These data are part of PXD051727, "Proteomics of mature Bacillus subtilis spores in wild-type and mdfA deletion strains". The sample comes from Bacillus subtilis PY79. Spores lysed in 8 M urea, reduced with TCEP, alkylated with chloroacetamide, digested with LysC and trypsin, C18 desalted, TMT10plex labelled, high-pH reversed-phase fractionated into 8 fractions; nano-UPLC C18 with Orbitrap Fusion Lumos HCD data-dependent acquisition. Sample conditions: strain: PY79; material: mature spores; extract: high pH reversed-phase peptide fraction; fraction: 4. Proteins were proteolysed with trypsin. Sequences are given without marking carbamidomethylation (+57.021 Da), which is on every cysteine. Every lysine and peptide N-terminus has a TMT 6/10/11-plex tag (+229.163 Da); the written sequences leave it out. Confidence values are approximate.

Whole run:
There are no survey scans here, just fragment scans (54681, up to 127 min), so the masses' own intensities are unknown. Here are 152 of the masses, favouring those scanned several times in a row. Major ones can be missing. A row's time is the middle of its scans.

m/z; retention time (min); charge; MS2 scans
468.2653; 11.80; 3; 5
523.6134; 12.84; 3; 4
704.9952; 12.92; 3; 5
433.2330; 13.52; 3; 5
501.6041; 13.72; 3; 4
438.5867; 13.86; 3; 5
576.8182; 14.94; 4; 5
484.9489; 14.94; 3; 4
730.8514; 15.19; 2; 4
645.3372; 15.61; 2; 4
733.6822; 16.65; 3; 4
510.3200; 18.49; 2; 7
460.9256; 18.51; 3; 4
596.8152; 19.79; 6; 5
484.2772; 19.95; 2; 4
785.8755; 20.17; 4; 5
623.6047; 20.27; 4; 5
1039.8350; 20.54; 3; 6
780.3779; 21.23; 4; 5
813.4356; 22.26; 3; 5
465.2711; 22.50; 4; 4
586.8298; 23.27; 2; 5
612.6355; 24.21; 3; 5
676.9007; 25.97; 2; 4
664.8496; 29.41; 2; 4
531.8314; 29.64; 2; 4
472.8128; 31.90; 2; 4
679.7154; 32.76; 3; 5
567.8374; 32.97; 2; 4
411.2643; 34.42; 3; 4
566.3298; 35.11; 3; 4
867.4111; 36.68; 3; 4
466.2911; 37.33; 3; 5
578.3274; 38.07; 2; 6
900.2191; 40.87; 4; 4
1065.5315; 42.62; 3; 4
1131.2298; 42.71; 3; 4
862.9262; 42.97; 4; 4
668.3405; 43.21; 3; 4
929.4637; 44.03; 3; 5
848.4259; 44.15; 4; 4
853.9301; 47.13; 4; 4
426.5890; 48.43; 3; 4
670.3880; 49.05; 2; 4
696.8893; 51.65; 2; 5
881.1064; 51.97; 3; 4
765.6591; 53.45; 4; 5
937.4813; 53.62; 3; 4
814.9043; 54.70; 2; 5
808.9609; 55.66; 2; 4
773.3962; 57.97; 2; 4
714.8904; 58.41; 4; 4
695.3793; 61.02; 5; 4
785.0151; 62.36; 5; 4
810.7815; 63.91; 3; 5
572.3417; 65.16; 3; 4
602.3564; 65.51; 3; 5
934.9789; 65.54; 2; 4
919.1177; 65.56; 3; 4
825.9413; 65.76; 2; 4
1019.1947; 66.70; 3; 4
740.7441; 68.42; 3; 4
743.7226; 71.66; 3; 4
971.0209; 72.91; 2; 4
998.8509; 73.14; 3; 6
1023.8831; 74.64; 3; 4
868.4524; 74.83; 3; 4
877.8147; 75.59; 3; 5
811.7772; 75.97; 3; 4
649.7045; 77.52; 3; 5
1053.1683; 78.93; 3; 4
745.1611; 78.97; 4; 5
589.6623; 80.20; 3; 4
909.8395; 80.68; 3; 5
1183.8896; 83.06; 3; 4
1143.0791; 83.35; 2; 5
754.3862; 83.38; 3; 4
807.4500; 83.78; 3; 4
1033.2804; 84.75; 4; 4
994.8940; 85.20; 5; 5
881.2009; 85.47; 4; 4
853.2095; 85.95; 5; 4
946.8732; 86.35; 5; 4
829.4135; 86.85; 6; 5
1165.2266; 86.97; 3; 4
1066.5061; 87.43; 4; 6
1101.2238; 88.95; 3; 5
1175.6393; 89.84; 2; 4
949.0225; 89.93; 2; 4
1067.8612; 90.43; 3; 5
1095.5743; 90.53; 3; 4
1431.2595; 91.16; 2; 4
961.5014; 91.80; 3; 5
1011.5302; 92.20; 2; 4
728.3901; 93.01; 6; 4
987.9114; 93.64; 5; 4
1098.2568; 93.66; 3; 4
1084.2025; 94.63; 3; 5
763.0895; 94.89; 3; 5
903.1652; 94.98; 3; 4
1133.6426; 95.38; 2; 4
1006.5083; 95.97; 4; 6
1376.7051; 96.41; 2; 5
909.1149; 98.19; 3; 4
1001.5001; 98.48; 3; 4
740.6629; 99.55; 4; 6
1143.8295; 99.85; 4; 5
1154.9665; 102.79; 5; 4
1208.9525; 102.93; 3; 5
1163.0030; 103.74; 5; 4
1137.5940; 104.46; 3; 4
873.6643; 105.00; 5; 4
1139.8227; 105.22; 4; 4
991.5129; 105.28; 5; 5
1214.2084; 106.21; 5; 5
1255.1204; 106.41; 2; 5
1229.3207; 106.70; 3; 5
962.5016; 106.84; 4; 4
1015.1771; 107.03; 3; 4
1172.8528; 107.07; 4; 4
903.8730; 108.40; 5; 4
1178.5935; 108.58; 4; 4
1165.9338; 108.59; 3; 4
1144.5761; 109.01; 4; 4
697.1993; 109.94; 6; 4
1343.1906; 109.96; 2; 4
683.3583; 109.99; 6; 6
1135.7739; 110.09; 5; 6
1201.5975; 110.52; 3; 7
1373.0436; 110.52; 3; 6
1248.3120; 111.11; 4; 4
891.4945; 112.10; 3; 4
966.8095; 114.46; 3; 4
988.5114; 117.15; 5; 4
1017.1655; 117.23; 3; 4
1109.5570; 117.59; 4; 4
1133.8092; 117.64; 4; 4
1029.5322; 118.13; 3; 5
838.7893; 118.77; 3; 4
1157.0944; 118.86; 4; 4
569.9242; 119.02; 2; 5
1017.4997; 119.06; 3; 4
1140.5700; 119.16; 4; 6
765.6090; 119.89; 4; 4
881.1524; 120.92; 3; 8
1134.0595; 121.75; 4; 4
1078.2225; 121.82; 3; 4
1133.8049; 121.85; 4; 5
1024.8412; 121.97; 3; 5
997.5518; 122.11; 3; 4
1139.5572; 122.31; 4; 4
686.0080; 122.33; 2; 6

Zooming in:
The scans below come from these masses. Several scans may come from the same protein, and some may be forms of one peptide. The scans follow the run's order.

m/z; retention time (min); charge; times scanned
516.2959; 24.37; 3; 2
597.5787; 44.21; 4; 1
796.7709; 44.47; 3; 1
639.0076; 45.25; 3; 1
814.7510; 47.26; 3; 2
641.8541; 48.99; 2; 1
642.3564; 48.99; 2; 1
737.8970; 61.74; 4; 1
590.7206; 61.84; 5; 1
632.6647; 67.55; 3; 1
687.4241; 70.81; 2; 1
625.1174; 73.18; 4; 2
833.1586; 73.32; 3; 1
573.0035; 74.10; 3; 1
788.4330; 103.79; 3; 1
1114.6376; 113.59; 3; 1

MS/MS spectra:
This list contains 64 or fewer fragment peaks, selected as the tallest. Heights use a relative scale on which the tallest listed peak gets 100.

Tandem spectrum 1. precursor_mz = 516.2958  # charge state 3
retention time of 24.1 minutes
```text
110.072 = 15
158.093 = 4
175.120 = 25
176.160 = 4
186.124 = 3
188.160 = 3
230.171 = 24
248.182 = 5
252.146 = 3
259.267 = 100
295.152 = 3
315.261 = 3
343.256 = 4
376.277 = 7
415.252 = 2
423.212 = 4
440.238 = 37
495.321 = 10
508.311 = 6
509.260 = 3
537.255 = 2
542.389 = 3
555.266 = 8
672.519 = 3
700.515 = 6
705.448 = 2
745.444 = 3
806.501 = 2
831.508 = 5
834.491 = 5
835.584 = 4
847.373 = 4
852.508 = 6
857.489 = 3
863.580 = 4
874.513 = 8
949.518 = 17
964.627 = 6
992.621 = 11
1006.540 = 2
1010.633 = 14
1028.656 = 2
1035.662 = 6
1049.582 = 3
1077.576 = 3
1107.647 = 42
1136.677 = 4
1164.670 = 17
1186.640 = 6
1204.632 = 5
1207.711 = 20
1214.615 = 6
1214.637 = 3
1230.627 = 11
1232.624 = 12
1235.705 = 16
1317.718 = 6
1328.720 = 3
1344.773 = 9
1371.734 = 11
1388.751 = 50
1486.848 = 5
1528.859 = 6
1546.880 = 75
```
Interpreted peaks: 1546.880 (prec), 1107.647 (b5), 440.238 (y4), 175.120 (y1), 230.171 (intact tag), 1207.711 (a7), 1164.670 (b6), 1235.705 (b7), 110.072 (imm. H), 992.621 (b4), 555.266 (y5), 700.515 (b2), 964.627 (a4), 1204.632 (y8), 847.373 (y7), 343.256 (b1), 423.212 (y4-NH3), 835.584 (a3), 158.093 (y1-NH3), 1136.677 (a6), 863.580 (b3), 315.261 (a1), 672.519 (a2), 295.152 (y2-NH3)
Potential peptides:
1. LKYEN(+0.98)GAHR: near certain

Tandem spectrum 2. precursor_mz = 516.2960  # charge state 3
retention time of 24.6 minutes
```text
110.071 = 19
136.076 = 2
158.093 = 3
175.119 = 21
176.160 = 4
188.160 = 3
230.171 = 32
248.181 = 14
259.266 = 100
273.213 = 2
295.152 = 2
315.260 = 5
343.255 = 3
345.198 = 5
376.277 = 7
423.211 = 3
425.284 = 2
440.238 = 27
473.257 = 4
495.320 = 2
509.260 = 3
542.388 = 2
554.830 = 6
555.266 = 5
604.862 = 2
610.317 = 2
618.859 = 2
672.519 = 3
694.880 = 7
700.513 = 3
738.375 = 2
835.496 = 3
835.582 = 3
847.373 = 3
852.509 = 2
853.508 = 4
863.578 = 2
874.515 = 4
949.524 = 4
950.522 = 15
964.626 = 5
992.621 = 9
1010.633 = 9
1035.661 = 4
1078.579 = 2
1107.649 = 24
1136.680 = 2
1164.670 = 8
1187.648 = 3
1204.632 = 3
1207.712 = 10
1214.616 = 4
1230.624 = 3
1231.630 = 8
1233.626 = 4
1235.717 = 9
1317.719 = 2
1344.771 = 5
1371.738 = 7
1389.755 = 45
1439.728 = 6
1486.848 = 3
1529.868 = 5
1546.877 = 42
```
Same precursor as scan 1. The peaks in common include scan 1's b5, b6, b7, y1, y4, y5, y7 and y8.
Interpreted peaks: 1546.877 (prec), 230.171 (intact tag), 440.238 (y4), 1107.649 (b5), 175.119 (y1), 110.071 (imm. H), 1207.712 (a7), 1235.717 (b7), 992.621 (b4), 1164.670 (b6), 555.266 (y5), 315.260 (a1), 964.626 (a4), 158.093 (y1-NH3), 423.211 (y4-NH3), 1204.632 (y8), 835.582 (a3), 700.513 (b2), 343.255 (b1), 672.519 (a2), 847.373 (y7), 136.076 (imm. Y), 863.578 (b3), 295.152 (y2-NH3), 1136.680 (a6)
Potential peptides:
1. LKYEN(+0.98)GAHR: near certain

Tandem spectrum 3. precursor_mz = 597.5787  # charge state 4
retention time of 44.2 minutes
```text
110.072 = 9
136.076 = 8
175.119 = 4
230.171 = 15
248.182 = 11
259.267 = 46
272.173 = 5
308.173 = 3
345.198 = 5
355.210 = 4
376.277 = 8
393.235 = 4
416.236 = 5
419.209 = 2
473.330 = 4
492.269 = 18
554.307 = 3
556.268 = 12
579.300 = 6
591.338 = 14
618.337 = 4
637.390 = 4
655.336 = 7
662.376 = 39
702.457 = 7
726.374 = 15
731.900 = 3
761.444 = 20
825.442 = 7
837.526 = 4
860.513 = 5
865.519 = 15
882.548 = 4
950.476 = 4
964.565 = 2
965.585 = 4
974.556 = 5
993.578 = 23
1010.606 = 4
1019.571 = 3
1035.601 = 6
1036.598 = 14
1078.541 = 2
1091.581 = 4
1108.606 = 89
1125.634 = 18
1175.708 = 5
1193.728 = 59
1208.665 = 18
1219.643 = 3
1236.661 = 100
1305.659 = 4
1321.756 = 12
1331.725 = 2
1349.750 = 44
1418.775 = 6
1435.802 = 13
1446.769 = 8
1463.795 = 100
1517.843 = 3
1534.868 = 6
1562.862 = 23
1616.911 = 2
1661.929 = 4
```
Interpreted peaks: 1236.661 (b6), 1463.795 (b8), 1108.606 (b5), 1349.750 (b7), 662.376 (y6-CH4SO), 993.578 (b4), 1562.862 (b9), 761.444 (y7-CH4SO), 1208.665 (a6), 492.269 (y4-CH4SO), 865.519 (b3), 726.374 (y6), 230.171 (intact tag), 591.338 (y5-CH4SO), 1435.802 (a8), 1321.756 (a7), 556.268 (y4), 110.072 (imm. H), 1446.769 (b8-NH3), 136.076 (imm. Y), 702.457 (b2), 825.442 (y7), 655.336 (y5), 1534.868 (a9), 974.556 (y9-CH4SO), 272.173 (y2), 345.198 (b1), 860.513 (y8-CH4SO), 1661.929 (b10), 965.585 (a4), 1091.581 (b5-NH3), 355.210 (y3-CH4SO), 175.119 (y1), 837.526 (a3), 1219.643 (b6-NH3), 308.173 (internal AVH), 419.209 (y3)
Potential peptides:
1. DKYQDQLNVVAVHM(+15.99)PR: near certain

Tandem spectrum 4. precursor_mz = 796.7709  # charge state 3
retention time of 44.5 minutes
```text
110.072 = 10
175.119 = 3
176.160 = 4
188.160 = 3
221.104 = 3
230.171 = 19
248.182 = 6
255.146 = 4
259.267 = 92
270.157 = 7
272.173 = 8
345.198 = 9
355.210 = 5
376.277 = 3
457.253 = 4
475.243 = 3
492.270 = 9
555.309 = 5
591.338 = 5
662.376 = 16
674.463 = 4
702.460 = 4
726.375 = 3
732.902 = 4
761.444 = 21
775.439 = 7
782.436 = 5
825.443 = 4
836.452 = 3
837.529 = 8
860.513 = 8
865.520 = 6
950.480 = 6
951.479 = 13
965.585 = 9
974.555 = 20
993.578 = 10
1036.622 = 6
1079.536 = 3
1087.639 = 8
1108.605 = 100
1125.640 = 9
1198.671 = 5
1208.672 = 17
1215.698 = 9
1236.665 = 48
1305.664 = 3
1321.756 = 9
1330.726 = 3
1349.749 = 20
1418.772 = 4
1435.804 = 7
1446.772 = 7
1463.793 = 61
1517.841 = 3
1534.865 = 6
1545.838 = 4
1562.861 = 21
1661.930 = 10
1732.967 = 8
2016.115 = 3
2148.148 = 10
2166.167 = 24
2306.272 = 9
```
Interpreted peaks: 1108.605 (b5), 1463.793 (b8), 1236.665 (b6), 761.444 (y7-CH4SO), 1562.861 (b9), 1349.749 (b7), 974.555 (y9-CH4SO), 230.171 (intact tag), 1208.672 (a6), 662.376 (y6-CH4SO), 110.072 (imm. H), 1661.930 (b10), 993.578 (b4), 1215.698 (y11-CH4SO), 965.585 (a4), 345.198 (b1), 492.270 (y4-CH4SO), 1321.756 (a7), 272.173 (y2), 1732.967 (b11), 837.529 (a3), 860.513 (y8-CH4SO), 1087.639 (y10-CH4SO), 1435.804 (a8), 1446.772 (b8-NH3), 1534.865 (a9), 865.520 (b3), 591.338 (y5-CH4SO), 355.210 (y3-CH4SO), 702.460 (b2), 825.443 (y7), 1545.838 (b9-NH3), 255.146 (y2-NH3), 674.463 (a2), 726.375 (y6), 175.119 (y1), 1330.726 (y12-CH4SO)
Potential peptides:
1. DKYQDQLNVVAVHM(+15.99)PR as its M+1 isotope: near certain

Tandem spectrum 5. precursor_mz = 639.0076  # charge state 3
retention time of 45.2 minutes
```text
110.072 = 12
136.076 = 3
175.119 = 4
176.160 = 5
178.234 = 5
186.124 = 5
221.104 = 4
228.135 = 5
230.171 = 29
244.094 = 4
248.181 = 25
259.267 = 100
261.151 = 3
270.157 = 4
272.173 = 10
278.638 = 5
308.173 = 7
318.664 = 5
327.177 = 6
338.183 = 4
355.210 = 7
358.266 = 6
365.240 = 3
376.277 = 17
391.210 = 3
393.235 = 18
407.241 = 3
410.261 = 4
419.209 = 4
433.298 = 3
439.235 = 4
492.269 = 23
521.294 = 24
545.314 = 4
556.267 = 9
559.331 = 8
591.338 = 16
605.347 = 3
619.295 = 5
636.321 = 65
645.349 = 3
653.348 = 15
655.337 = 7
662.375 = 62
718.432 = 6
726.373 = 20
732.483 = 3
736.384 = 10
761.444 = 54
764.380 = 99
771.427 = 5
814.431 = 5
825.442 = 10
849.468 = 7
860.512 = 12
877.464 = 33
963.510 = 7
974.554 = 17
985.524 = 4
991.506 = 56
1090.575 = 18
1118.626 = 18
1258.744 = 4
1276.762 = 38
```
Compared with scan 3, the neutral mass is about 472.28 Da lighter. Recurring here: that scan's y1, y2, y3, y4, y5, y6 and y7. Shifted by that mass: that scan's b3 to 393.235 (b1 here), b4 to 521.294 (b2 here), b5 to 636.321 (b3 here), b6 to 764.380 (b4 here), b7 to 877.464 (b5 here).
Interpreted peaks: 764.380 (b4), 636.321 (b3), 662.375 (y6-CH4SO), 991.506 (b6), 761.444 (y7-CH4SO), 877.464 (b5), 230.171 (intact tag), 521.294 (b2), 492.269 (y4-CH4SO), 726.373 (y6), 393.235 (b1), 1090.575 (b7), 974.554 (y9-CH4SO), 591.338 (y5-CH4SO), 860.512 (y8-CH4SO), 110.072 (imm. H), 272.173 (y2), 825.442 (y7), 736.384 (a4), 556.267 (y4), 963.510 (a6), 308.173 (internal AVH), 355.210 (y3-CH4SO), 849.468 (a5), 655.337 (y5), 228.135 (internal LN), 278.638 (y4^2+), 619.295 (b3-NH3), 175.119 (y1), 244.094 (internal QD), 419.209 (y3), 365.240 (a1), 407.241 (internal VAVH), 136.076 (imm. Y)
Potential peptides:
1. YQDQLNVVAVHM(+15.99)PR: near certain

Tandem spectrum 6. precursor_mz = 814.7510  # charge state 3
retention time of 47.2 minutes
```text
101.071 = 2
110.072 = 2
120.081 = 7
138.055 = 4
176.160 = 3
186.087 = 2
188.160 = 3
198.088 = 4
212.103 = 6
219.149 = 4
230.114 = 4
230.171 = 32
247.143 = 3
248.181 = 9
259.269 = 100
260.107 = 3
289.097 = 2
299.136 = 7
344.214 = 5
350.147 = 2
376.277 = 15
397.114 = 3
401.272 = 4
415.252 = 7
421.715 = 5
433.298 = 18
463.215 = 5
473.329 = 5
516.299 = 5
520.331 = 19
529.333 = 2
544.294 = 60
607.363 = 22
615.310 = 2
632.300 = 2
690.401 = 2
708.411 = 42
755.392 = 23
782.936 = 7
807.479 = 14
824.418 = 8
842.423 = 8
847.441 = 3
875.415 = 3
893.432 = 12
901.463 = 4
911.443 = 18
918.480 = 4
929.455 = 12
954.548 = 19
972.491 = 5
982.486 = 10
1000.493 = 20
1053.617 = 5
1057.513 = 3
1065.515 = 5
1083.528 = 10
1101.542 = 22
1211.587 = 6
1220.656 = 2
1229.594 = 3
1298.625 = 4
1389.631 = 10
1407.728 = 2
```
Interpreted peaks: 544.294 (b3), 708.411 (y5), 230.171 (intact tag), 755.392 (b5), 607.363 (y4), 1101.542 (b9), 1000.493 (b8), 954.548 (y7), 520.331 (y3), 433.298 (y2), 911.443 (b7-H2O), 376.277 (y1), 807.479 (y6), 929.455 (b7), 1083.528 (b9-H2O), 1389.631 (b11), 982.486 (b8-H2O), 842.423 (b6), 824.418 (b6-H2O), 120.081 (imm. F), 415.252 (b2), 299.136 (internal PNS), 1211.587 (b10-H2O), 212.103 (internal PN), 516.299 (a3), 1053.617 (y8), 344.214 (b1), 972.491 (a8), 901.463 (a7), 230.114 (internal TQ), 219.149 (internal VF-CO), 1229.594 (b10), 247.143 (internal VF), 260.107 (internal CV), 101.071 (imm. Q), 289.097 (internal QC), 690.401 (y5-H2O)
Potential peptides:
1. NAEPNSSATQCVFVTSSGK: near certain

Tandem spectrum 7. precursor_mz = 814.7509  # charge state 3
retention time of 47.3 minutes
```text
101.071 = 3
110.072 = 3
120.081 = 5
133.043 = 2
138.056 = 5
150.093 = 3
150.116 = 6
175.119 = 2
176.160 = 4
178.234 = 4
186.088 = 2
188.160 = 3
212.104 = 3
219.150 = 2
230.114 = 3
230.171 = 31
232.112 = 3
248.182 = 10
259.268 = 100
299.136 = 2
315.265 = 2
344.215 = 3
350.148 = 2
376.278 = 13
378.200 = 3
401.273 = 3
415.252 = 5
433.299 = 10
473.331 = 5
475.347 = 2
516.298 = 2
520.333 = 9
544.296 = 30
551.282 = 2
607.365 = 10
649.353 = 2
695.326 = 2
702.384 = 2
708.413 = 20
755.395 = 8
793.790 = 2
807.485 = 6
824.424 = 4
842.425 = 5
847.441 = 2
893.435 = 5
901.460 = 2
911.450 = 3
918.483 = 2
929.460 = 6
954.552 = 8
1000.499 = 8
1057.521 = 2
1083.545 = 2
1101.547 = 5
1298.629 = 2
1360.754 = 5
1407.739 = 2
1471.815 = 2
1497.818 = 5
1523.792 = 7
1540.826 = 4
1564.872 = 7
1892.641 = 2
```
The same precursor as scan 6 and at about the same time. The peaks in common include that scan's b9, y1, y2, y3, y4, y5, y6 and y7.
Interpreted peaks: 230.171 (intact tag), 544.296 (b3), 708.413 (y5), 376.278 (y1), 433.299 (y2), 607.365 (y4), 520.333 (y3), 954.552 (y7), 1000.499 (b8), 755.395 (b5), 929.460 (b7), 807.485 (y6), 842.425 (b6), 1101.547 (b9), 120.081 (imm. F), 415.252 (b2), 824.424 (b6-H2O), 911.450 (b7-H2O), 344.215 (b1), 101.071 (imm. Q), 299.136 (internal PNS), 1083.545 (b9-H2O), 516.298 (a3), 901.460 (y15^2+), 133.043 (imm. C(cam))
Potential peptides:
1. NAEPNSSATQCVFVTSSGK: near certain

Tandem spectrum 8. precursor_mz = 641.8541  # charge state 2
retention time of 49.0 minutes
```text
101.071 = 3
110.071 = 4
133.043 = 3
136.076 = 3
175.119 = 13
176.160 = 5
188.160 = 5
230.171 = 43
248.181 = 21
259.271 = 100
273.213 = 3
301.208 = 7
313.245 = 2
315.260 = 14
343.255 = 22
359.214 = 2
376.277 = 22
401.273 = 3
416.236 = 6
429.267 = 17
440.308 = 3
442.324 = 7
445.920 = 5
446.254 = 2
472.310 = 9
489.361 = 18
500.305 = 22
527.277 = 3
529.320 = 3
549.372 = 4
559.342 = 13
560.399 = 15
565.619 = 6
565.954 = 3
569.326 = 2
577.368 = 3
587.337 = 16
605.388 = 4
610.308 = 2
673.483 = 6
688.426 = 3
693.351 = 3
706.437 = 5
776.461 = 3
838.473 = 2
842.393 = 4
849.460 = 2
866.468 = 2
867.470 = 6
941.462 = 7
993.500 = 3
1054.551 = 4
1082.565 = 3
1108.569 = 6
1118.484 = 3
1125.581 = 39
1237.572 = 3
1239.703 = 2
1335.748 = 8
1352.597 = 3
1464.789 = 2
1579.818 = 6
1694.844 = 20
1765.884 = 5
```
Interpreted peaks: 230.171 (intact tag), 343.255 (b1), 315.260 (a1), 175.119 (y1), 442.324 (b2), 706.437 (b4), 605.388 (b3), 133.043 (imm. C(cam)), 136.076 (imm. Y), 688.426 (b4-H2O), 866.468 (b5), 838.473 (a5)
Potential peptides:
1. LVYTCIER: very likely

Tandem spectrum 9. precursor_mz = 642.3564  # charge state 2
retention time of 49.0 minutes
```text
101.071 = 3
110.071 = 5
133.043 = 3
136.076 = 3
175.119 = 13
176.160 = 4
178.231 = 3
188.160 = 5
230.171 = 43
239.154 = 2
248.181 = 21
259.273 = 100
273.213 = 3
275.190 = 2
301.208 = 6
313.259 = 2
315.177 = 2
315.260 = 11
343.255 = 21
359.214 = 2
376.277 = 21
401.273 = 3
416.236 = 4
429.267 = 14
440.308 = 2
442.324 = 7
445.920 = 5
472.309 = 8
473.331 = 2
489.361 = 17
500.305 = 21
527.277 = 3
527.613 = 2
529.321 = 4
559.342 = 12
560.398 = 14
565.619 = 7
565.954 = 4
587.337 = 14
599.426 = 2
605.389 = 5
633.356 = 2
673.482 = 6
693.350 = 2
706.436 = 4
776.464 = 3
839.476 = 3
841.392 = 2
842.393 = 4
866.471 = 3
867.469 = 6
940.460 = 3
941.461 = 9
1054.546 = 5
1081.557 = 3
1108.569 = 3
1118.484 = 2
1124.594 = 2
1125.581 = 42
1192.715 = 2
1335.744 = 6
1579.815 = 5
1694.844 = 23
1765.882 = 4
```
Interpreted peaks: 230.171 (intact tag), 343.255 (b1), 175.119 (y1), 315.260 (a1), 941.461 (y7 isotope), 442.324 (b2), 867.469 (b5 isotope), 605.389 (b3), 706.436 (b4), 842.393 (y6 isotope), 940.460 (y7), 133.043 (imm. C(cam)), 866.471 (b5), 136.076 (imm. Y), 841.392 (y6)
Potential peptides:
1. LVYTCIER as its M+1 isotope: likely

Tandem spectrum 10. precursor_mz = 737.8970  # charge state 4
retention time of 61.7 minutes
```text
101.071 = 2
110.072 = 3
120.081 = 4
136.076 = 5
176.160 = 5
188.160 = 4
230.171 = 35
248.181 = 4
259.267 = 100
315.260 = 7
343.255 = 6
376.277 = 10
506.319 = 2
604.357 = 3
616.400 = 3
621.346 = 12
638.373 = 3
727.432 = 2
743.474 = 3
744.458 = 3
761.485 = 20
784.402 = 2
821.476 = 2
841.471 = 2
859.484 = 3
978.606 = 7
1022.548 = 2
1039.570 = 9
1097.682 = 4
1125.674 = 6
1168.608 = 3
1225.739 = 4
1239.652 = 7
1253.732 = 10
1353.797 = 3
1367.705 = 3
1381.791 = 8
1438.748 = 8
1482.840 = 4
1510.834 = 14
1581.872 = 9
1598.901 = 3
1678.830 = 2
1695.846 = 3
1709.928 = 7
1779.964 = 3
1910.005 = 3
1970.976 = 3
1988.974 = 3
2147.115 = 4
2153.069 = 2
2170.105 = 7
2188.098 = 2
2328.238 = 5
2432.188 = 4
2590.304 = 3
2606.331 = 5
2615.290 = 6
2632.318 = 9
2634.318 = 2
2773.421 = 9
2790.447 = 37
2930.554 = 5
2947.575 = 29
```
Interpreted peaks: 230.171 (intact tag), 761.485 (y4), 1510.834 (b8), 621.346 (b3), 1253.732 (b6), 376.277 (y1), 1581.872 (b9), 1039.570 (y6), 1438.748 (y10), 1381.791 (b7), 1709.928 (b10), 315.260 (a1), 978.606 (b4), 2170.105 (b14-H2O), 1239.652 (y8), 1125.674 (b5), 343.255 (b1), 2328.238 (y15), 2606.331 (y17), 136.076 (imm. Y), 1097.682 (a5), 1225.739 (a6), 1482.840 (a8), 120.081 (imm. F), 1168.608 (y7), 1367.705 (y9), 1970.976 (y14), 1695.846 (y12), 1910.005 (b12), 1353.797 (a7), 616.400 (y3-NH3), 744.458 (y4-NH3), 743.474 (y4-H2O), 859.484 (y5-NH3), 1022.548 (y6-NH3), 506.319 (b2), 101.071 (imm. Q), 2188.098 (b14), 1678.830 (y12-NH3), 784.402 (y11^2+)
Potential peptides:
1. IYDKFQQEAQAEYDQTRK: near certain

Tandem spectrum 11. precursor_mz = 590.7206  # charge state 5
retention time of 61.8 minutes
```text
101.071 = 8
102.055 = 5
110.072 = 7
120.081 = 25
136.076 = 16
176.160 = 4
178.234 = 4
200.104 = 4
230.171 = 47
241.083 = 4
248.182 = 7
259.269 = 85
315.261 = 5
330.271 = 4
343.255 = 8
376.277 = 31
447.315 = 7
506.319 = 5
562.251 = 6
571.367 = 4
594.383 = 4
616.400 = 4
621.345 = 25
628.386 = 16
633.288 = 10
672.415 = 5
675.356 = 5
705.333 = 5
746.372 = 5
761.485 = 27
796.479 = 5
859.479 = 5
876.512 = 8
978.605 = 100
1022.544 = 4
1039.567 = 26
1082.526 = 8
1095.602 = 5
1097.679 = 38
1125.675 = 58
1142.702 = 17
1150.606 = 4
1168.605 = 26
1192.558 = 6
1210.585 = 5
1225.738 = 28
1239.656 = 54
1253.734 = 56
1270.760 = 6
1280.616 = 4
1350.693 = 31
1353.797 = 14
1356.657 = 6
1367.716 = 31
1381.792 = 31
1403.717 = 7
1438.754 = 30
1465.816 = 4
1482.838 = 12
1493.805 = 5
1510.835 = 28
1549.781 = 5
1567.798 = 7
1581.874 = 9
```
Interpreted peaks: 978.605 (b4), 1125.675 (b5), 1253.734 (b6), 1239.656 (y8), 230.171 (intact tag), 1097.679 (a5), 1381.792 (b7), 1350.693 (y9-NH3), 1367.716 (y9), 376.277 (y1), 1438.754 (y10), 1225.738 (a6), 1510.835 (b8), 761.485 (y4), 1039.567 (y6), 120.081 (imm. F), 621.345 (b3), 136.076 (imm. Y), 1353.797 (a7), 1482.838 (a8), 1581.874 (b9), 101.071 (imm. Q), 343.255 (b1), 876.512 (y5), 1567.798 (y11), 102.055 (imm. E), 506.319 (b2), 315.261 (a1), 1549.781 (y11-H2O), 859.479 (y5-NH3), 1493.805 (b8-NH3), 675.356 (y9-H2O^2+), 200.104 (internal AQ), 1022.544 (y6-NH3), 616.400 (y3-NH3), 1150.606 (y7-H2O)
Potential peptides:
1. IYDKFQQEAQAEYDQTRK as its M+1 isotope: near certain

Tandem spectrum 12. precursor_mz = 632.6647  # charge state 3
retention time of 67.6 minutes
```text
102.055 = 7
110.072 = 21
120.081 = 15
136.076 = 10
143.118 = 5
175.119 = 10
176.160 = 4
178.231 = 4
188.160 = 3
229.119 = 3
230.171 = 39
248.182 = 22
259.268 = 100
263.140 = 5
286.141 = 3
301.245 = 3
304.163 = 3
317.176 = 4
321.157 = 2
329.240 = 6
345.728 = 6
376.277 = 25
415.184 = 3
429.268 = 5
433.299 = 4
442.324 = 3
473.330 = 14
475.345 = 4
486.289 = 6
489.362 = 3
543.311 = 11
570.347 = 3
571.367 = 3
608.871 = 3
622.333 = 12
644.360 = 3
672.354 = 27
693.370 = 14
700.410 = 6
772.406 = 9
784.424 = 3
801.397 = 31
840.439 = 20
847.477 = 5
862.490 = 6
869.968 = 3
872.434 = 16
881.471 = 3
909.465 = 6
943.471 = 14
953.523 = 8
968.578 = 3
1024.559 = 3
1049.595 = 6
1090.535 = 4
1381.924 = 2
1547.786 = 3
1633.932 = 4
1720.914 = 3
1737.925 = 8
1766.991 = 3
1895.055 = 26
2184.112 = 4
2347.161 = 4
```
Interpreted peaks: 230.171 (intact tag), 801.397 (b7), 672.354 (b6), 840.439 (y7), 872.434 (b8), 120.081 (imm. F), 693.370 (y6), 943.471 (b9), 622.333 (y5), 543.311 (b5), 175.119 (y1), 136.076 (imm. Y), 953.523 (y8), 102.055 (imm. E), 486.289 (b4), 429.268 (b3), 1024.559 (y9), 644.360 (a6), 321.157 (y2-NH3)
Potential peptides:
1. GAAGGEEAALFAGNLYR: near certain

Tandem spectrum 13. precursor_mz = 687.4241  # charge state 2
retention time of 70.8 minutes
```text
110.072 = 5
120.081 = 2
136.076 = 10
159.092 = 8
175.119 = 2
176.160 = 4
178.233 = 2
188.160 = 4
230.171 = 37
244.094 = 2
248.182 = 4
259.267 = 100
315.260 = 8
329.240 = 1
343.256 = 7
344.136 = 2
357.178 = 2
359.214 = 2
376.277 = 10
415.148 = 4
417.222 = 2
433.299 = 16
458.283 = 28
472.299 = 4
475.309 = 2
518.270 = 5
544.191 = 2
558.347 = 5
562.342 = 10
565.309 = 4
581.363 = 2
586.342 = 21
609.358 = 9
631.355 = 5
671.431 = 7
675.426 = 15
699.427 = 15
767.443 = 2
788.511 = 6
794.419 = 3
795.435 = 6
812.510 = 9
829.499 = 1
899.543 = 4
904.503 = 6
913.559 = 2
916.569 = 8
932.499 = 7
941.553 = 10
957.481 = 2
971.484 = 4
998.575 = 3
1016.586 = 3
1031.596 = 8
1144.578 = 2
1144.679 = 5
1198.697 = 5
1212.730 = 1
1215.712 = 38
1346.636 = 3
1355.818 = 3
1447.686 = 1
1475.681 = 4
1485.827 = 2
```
Interpreted peaks: 230.171 (intact tag), 458.283 (b2), 586.342 (b3), 433.299 (y2), 675.426 (y4), 699.427 (b4), 941.553 (b6), 376.277 (y1), 562.342 (y3), 812.510 (b5), 1031.596 (y7), 315.260 (a1), 916.569 (y6), 343.256 (b1), 671.431 (a4), 788.511 (y5), 558.347 (a3), 899.543 (y6-NH3), 998.575 (b7), 913.559 (a6), 357.178 (internal DQI)
Potential peptides:
1. LDQILEGK: near certain
Further peaks fit a co-eluting peptide: ELHWHPNSDEWQYYLTGQGR (4+, m/z 687.08): 175.119 (y1), 417.222 (y4), 472.299 (b2), 518.270 (y5), 609.358 (b3), 631.355 (y6), 794.419 (y7), 795.435 (b4), 932.499 (b5), 957.481 (y8)

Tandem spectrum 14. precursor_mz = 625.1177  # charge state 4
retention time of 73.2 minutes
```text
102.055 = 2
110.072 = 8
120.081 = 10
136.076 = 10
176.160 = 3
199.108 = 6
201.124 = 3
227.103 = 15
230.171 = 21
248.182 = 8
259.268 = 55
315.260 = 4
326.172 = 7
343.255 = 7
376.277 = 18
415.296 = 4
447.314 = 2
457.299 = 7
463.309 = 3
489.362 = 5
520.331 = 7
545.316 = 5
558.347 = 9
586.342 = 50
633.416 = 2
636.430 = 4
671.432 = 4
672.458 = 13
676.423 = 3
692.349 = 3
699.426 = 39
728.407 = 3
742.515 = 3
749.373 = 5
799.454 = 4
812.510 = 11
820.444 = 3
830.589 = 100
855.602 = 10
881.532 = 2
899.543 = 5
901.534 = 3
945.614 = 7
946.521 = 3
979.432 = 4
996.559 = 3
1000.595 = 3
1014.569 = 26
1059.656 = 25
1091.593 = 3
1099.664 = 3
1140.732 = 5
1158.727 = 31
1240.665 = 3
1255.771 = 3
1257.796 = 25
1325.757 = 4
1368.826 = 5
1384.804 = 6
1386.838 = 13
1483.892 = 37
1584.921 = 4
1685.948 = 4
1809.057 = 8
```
Interpreted peaks: 830.589 (y3), 586.342 (b3), 699.426 (b4), 1483.892 (y9), 1158.727 (y6), 1014.569 (b7), 1257.796 (y7), 1059.656 (y5), 230.171 (intact tag), 376.277 (y1), 227.103 (internal PE), 1386.838 (y8), 812.510 (b5), 558.347 (a3), 945.614 (y4), 326.172 (internal PEV), 457.299 (b2), 343.255 (b1), 199.108 (internal PE-CO), 1368.826 (y8-H2O), 899.543 (b6), 671.432 (a4), 1685.948 (y11), 315.260 (a1), 996.559 (b7-H2O), 201.124 (internal LS), 1240.665 (b9), 881.532 (b6-H2O), 102.055 (imm. E)
Potential peptides:
1. LNELLSDPEVVNDPKK: near certain

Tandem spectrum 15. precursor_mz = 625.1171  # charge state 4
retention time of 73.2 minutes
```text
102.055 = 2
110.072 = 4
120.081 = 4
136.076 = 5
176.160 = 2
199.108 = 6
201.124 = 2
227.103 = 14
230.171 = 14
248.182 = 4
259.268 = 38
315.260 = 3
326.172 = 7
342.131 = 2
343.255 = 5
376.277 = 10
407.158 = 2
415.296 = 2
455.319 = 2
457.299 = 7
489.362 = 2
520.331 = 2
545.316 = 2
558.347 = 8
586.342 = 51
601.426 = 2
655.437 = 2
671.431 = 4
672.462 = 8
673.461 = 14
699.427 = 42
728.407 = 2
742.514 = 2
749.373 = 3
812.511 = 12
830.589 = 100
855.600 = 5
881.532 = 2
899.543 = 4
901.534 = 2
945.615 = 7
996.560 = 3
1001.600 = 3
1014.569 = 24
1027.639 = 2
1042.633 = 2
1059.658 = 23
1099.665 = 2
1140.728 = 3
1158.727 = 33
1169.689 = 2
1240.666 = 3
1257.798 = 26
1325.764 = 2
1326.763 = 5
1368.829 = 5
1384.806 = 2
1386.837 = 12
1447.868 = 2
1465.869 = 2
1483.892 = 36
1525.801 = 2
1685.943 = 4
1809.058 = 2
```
Same precursor as scan 14 and at about the same time. Shared peaks include scan 14's y3, y4, y5, y6, y7, y8, y9 and y11.
Interpreted peaks: 830.589 (y3), 586.342 (b3), 699.427 (b4), 1483.892 (y9), 1158.727 (y6), 1257.798 (y7), 1014.569 (b7), 1059.658 (y5), 227.103 (internal PE), 230.171 (intact tag), 1386.837 (y8), 812.511 (b5), 376.277 (y1), 558.347 (a3), 457.299 (b2), 945.615 (y4), 326.172 (internal PEV), 199.108 (internal PE-CO), 1368.829 (y8-H2O), 343.255 (b1), 671.431 (a4), 899.543 (b6), 1685.943 (y11), 315.260 (a1), 996.560 (b7-H2O), 1140.728 (y6-H2O), 1240.666 (b9), 342.131 (internal DPE), 455.319 (internal PK), 201.124 (internal LS), 881.532 (b6-H2O), 1042.633 (y5-NH3), 102.055 (imm. E)
Potential peptides:
1. LNELLSDPEVVNDPKK: near certain

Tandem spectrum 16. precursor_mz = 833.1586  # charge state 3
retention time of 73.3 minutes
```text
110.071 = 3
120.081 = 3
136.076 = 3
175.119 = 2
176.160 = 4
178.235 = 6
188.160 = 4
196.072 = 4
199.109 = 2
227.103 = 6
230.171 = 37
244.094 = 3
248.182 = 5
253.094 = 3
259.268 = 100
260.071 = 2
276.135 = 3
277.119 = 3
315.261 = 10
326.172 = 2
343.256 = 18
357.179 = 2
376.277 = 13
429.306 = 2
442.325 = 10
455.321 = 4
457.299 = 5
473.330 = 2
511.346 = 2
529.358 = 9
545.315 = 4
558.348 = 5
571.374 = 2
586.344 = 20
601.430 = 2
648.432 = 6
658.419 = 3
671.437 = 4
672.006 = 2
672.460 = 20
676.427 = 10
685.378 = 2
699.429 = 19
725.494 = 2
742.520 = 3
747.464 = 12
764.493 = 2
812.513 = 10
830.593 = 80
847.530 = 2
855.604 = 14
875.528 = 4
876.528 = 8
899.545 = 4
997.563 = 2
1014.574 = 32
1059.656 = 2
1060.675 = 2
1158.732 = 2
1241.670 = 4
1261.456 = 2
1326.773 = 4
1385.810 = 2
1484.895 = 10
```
The same neutral mass as scan 14, in a different charge state and at about the same time. The peaks in common include that scan's b4, b5, b6, b7, y1, y3, y5 and y6.
Interpreted peaks: 830.593 (y3), 230.171 (intact tag), 1014.574 (b7), 586.344 (b3), 699.429 (b4), 343.256 (b1), 376.277 (y1), 315.261 (a1), 812.513 (b5), 558.348 (a3), 457.299 (b2), 899.545 (b6), 671.437 (a4), 326.172 (internal PEV), 1158.732 (y6), 357.179 (internal NEL), 429.306 (a2), 1059.656 (y5)
Potential peptides:
1. LNELLSDPEVVNDPKK: very likely

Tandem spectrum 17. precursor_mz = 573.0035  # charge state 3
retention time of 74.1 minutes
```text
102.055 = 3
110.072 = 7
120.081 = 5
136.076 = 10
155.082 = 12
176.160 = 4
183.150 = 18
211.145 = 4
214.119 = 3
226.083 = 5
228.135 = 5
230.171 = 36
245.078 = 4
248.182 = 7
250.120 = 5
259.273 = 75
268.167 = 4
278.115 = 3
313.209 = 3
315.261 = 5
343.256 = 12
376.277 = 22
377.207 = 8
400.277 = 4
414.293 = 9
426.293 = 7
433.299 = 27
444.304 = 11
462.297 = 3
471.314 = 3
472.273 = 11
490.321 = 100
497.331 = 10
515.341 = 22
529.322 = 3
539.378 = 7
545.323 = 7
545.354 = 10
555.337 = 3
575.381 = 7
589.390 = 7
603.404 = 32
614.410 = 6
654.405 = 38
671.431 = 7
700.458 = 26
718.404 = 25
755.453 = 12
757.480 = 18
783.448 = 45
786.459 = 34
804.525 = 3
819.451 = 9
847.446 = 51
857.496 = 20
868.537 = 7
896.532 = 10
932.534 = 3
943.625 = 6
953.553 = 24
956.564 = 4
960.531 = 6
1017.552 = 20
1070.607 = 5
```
Interpreted peaks: 490.321 (y3), 847.446 (b5), 783.448 (b5-CH4SO), 654.405 (b4-CH4SO), 230.171 (intact tag), 603.404 (y4), 433.299 (y2), 700.458 (y5), 718.404 (b4), 953.553 (b7-CH4SO), 376.277 (y1), 1017.552 (b7), 757.480 (y6), 896.532 (b6-CH4SO), 819.451 (a5), 377.207 (b1), 426.293 (b2-CH4SO), 575.381 (a3), 539.378 (b3-CH4SO), 960.531 (b6), 228.135 (internal LGG), 268.167 (internal IGP), 102.055 (imm. E), 932.534 (a6), 462.297 (a2)
Potential peptides:
1. M(+15.99)LIDEIGPLGGK: near certain

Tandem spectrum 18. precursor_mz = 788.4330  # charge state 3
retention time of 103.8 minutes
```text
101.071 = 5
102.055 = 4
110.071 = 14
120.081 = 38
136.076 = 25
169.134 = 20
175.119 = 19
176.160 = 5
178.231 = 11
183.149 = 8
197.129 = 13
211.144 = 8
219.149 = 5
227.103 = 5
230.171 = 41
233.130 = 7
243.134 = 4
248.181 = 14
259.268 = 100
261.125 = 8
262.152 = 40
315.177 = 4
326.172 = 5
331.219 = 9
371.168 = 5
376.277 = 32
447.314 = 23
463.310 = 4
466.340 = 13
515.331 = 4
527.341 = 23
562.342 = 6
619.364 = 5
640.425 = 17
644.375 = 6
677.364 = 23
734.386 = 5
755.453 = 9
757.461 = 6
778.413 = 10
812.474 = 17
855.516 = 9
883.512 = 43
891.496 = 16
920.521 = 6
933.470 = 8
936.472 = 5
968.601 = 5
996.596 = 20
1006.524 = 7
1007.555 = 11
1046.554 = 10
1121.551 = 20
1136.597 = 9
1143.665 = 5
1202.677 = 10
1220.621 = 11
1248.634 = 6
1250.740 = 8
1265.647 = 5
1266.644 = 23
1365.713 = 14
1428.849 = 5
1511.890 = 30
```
Interpreted peaks: 883.512 (b7), 230.171 (intact tag), 120.081 (imm. F), 136.076 (imm. Y), 527.341 (b3), 677.364 (y5), 996.596 (b8), 1121.551 (y9), 175.119 (y1), 812.474 (b6), 640.425 (b4), 891.496 (y7), 1220.621 (y10), 778.413 (y6), 855.516 (a7), 331.219 (b1), 755.453 (b5), 1006.524 (y8), 1143.665 (b9), 968.601 (a8), 102.055 (imm. E)
Potential peptides:
1. TPVIN(+0.98)GALFVDDLTPYIER: near certain

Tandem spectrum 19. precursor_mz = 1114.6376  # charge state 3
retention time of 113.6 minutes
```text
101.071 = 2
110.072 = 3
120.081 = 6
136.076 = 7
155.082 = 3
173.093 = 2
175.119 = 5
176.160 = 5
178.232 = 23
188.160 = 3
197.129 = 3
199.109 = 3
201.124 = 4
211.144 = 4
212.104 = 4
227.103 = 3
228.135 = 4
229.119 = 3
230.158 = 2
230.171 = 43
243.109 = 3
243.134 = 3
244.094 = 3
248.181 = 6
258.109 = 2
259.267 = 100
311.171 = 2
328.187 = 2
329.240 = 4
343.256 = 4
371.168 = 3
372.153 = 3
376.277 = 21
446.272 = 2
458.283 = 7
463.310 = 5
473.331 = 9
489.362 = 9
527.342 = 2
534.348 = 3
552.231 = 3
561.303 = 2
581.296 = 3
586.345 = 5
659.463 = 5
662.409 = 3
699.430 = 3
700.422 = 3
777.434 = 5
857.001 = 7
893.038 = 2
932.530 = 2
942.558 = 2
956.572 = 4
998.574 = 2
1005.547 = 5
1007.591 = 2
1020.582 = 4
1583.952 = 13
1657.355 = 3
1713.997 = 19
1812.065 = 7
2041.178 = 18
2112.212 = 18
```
Relative to scan 13, the neutral mass is about 1968.06 Da heavier. The peaks in common include that scan's b1, b2, b3, b4, b7 and y1.
Interpreted peaks: 230.171 (intact tag), 376.277 (y1), 1583.952 (b10), 1812.065 (b12), 857.001 (b11^2+), 458.283 (b2), 777.434 (y5), 463.310 (y2), 586.345 (b3), 1005.547 (y7), 1020.582 (b14^2+), 343.256 (b1), 699.430 (b4), 534.348 (y3), 662.409 (y4), 998.574 (b7), 328.187 (internal EVV), 101.071 (imm. Q)
Potential peptides:
1. LDQILEGKLDEVVEALIVEDQASK: near certain

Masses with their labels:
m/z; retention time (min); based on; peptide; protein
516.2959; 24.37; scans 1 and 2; LKYEN(+0.98)GAHR; prfA
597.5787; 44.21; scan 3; DKYQDQLNVVAVHM(+15.99)PR; ykuV
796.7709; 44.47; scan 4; DKYQDQLNVVAVHM(+15.99)PR as its M+1 isotope; ykuV
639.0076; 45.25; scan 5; YQDQLNVVAVHM(+15.99)PR; ykuV
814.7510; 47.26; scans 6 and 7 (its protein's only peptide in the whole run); NAEPNSSATQCVFVTSSGK; ylaL (rests on one peptide)
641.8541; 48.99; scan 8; LVYTCIER; argH
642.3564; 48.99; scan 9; LVYTCIER as its M+1 isotope (uncertain); argH, if the peptide is right
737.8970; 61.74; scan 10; IYDKFQQEAQAEYDQTRK; prfA
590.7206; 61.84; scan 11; IYDKFQQEAQAEYDQTRK as its M+1 isotope; prfA
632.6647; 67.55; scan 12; GAAGGEEAALFAGNLYR; prfA
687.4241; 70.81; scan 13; LDQILEGK; prfA
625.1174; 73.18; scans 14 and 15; LNELLSDPEVVNDPKK; prfA
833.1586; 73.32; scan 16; LNELLSDPEVVNDPKK; prfA
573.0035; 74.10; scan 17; M(+15.99)LIDEIGPLGGK; argH
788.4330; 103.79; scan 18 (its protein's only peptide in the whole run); TPVIN(+0.98)GALFVDDLTPYIER; mtlD (rests on one peptide)
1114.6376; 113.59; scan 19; LDQILEGKLDEVVEALIVEDQASK; prfA

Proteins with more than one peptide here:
- Scans 1, 2, 10, 11, 12, 13, 14, 15, 16 and 19: 6 peptides of Peptide chain release factor 1 (prfA, P45872). These scans cover residues 15-30, 116-132, 174-182, 276-293 and 327-350 of its 356 residues.
- Scans 3, 4 and 5: 2 peptides of Thiol-disulfide oxidoreductase YkuV (ykuV, O31699). These scans cover residues 56-71 of its 148 residues.
- Scans 8 and 17: 2 peptides of Argininosuccinate lyase (argH, O34858). These scans cover residues 91-102 and 391-398 of its 461 residues. Scan 9 may belong here too.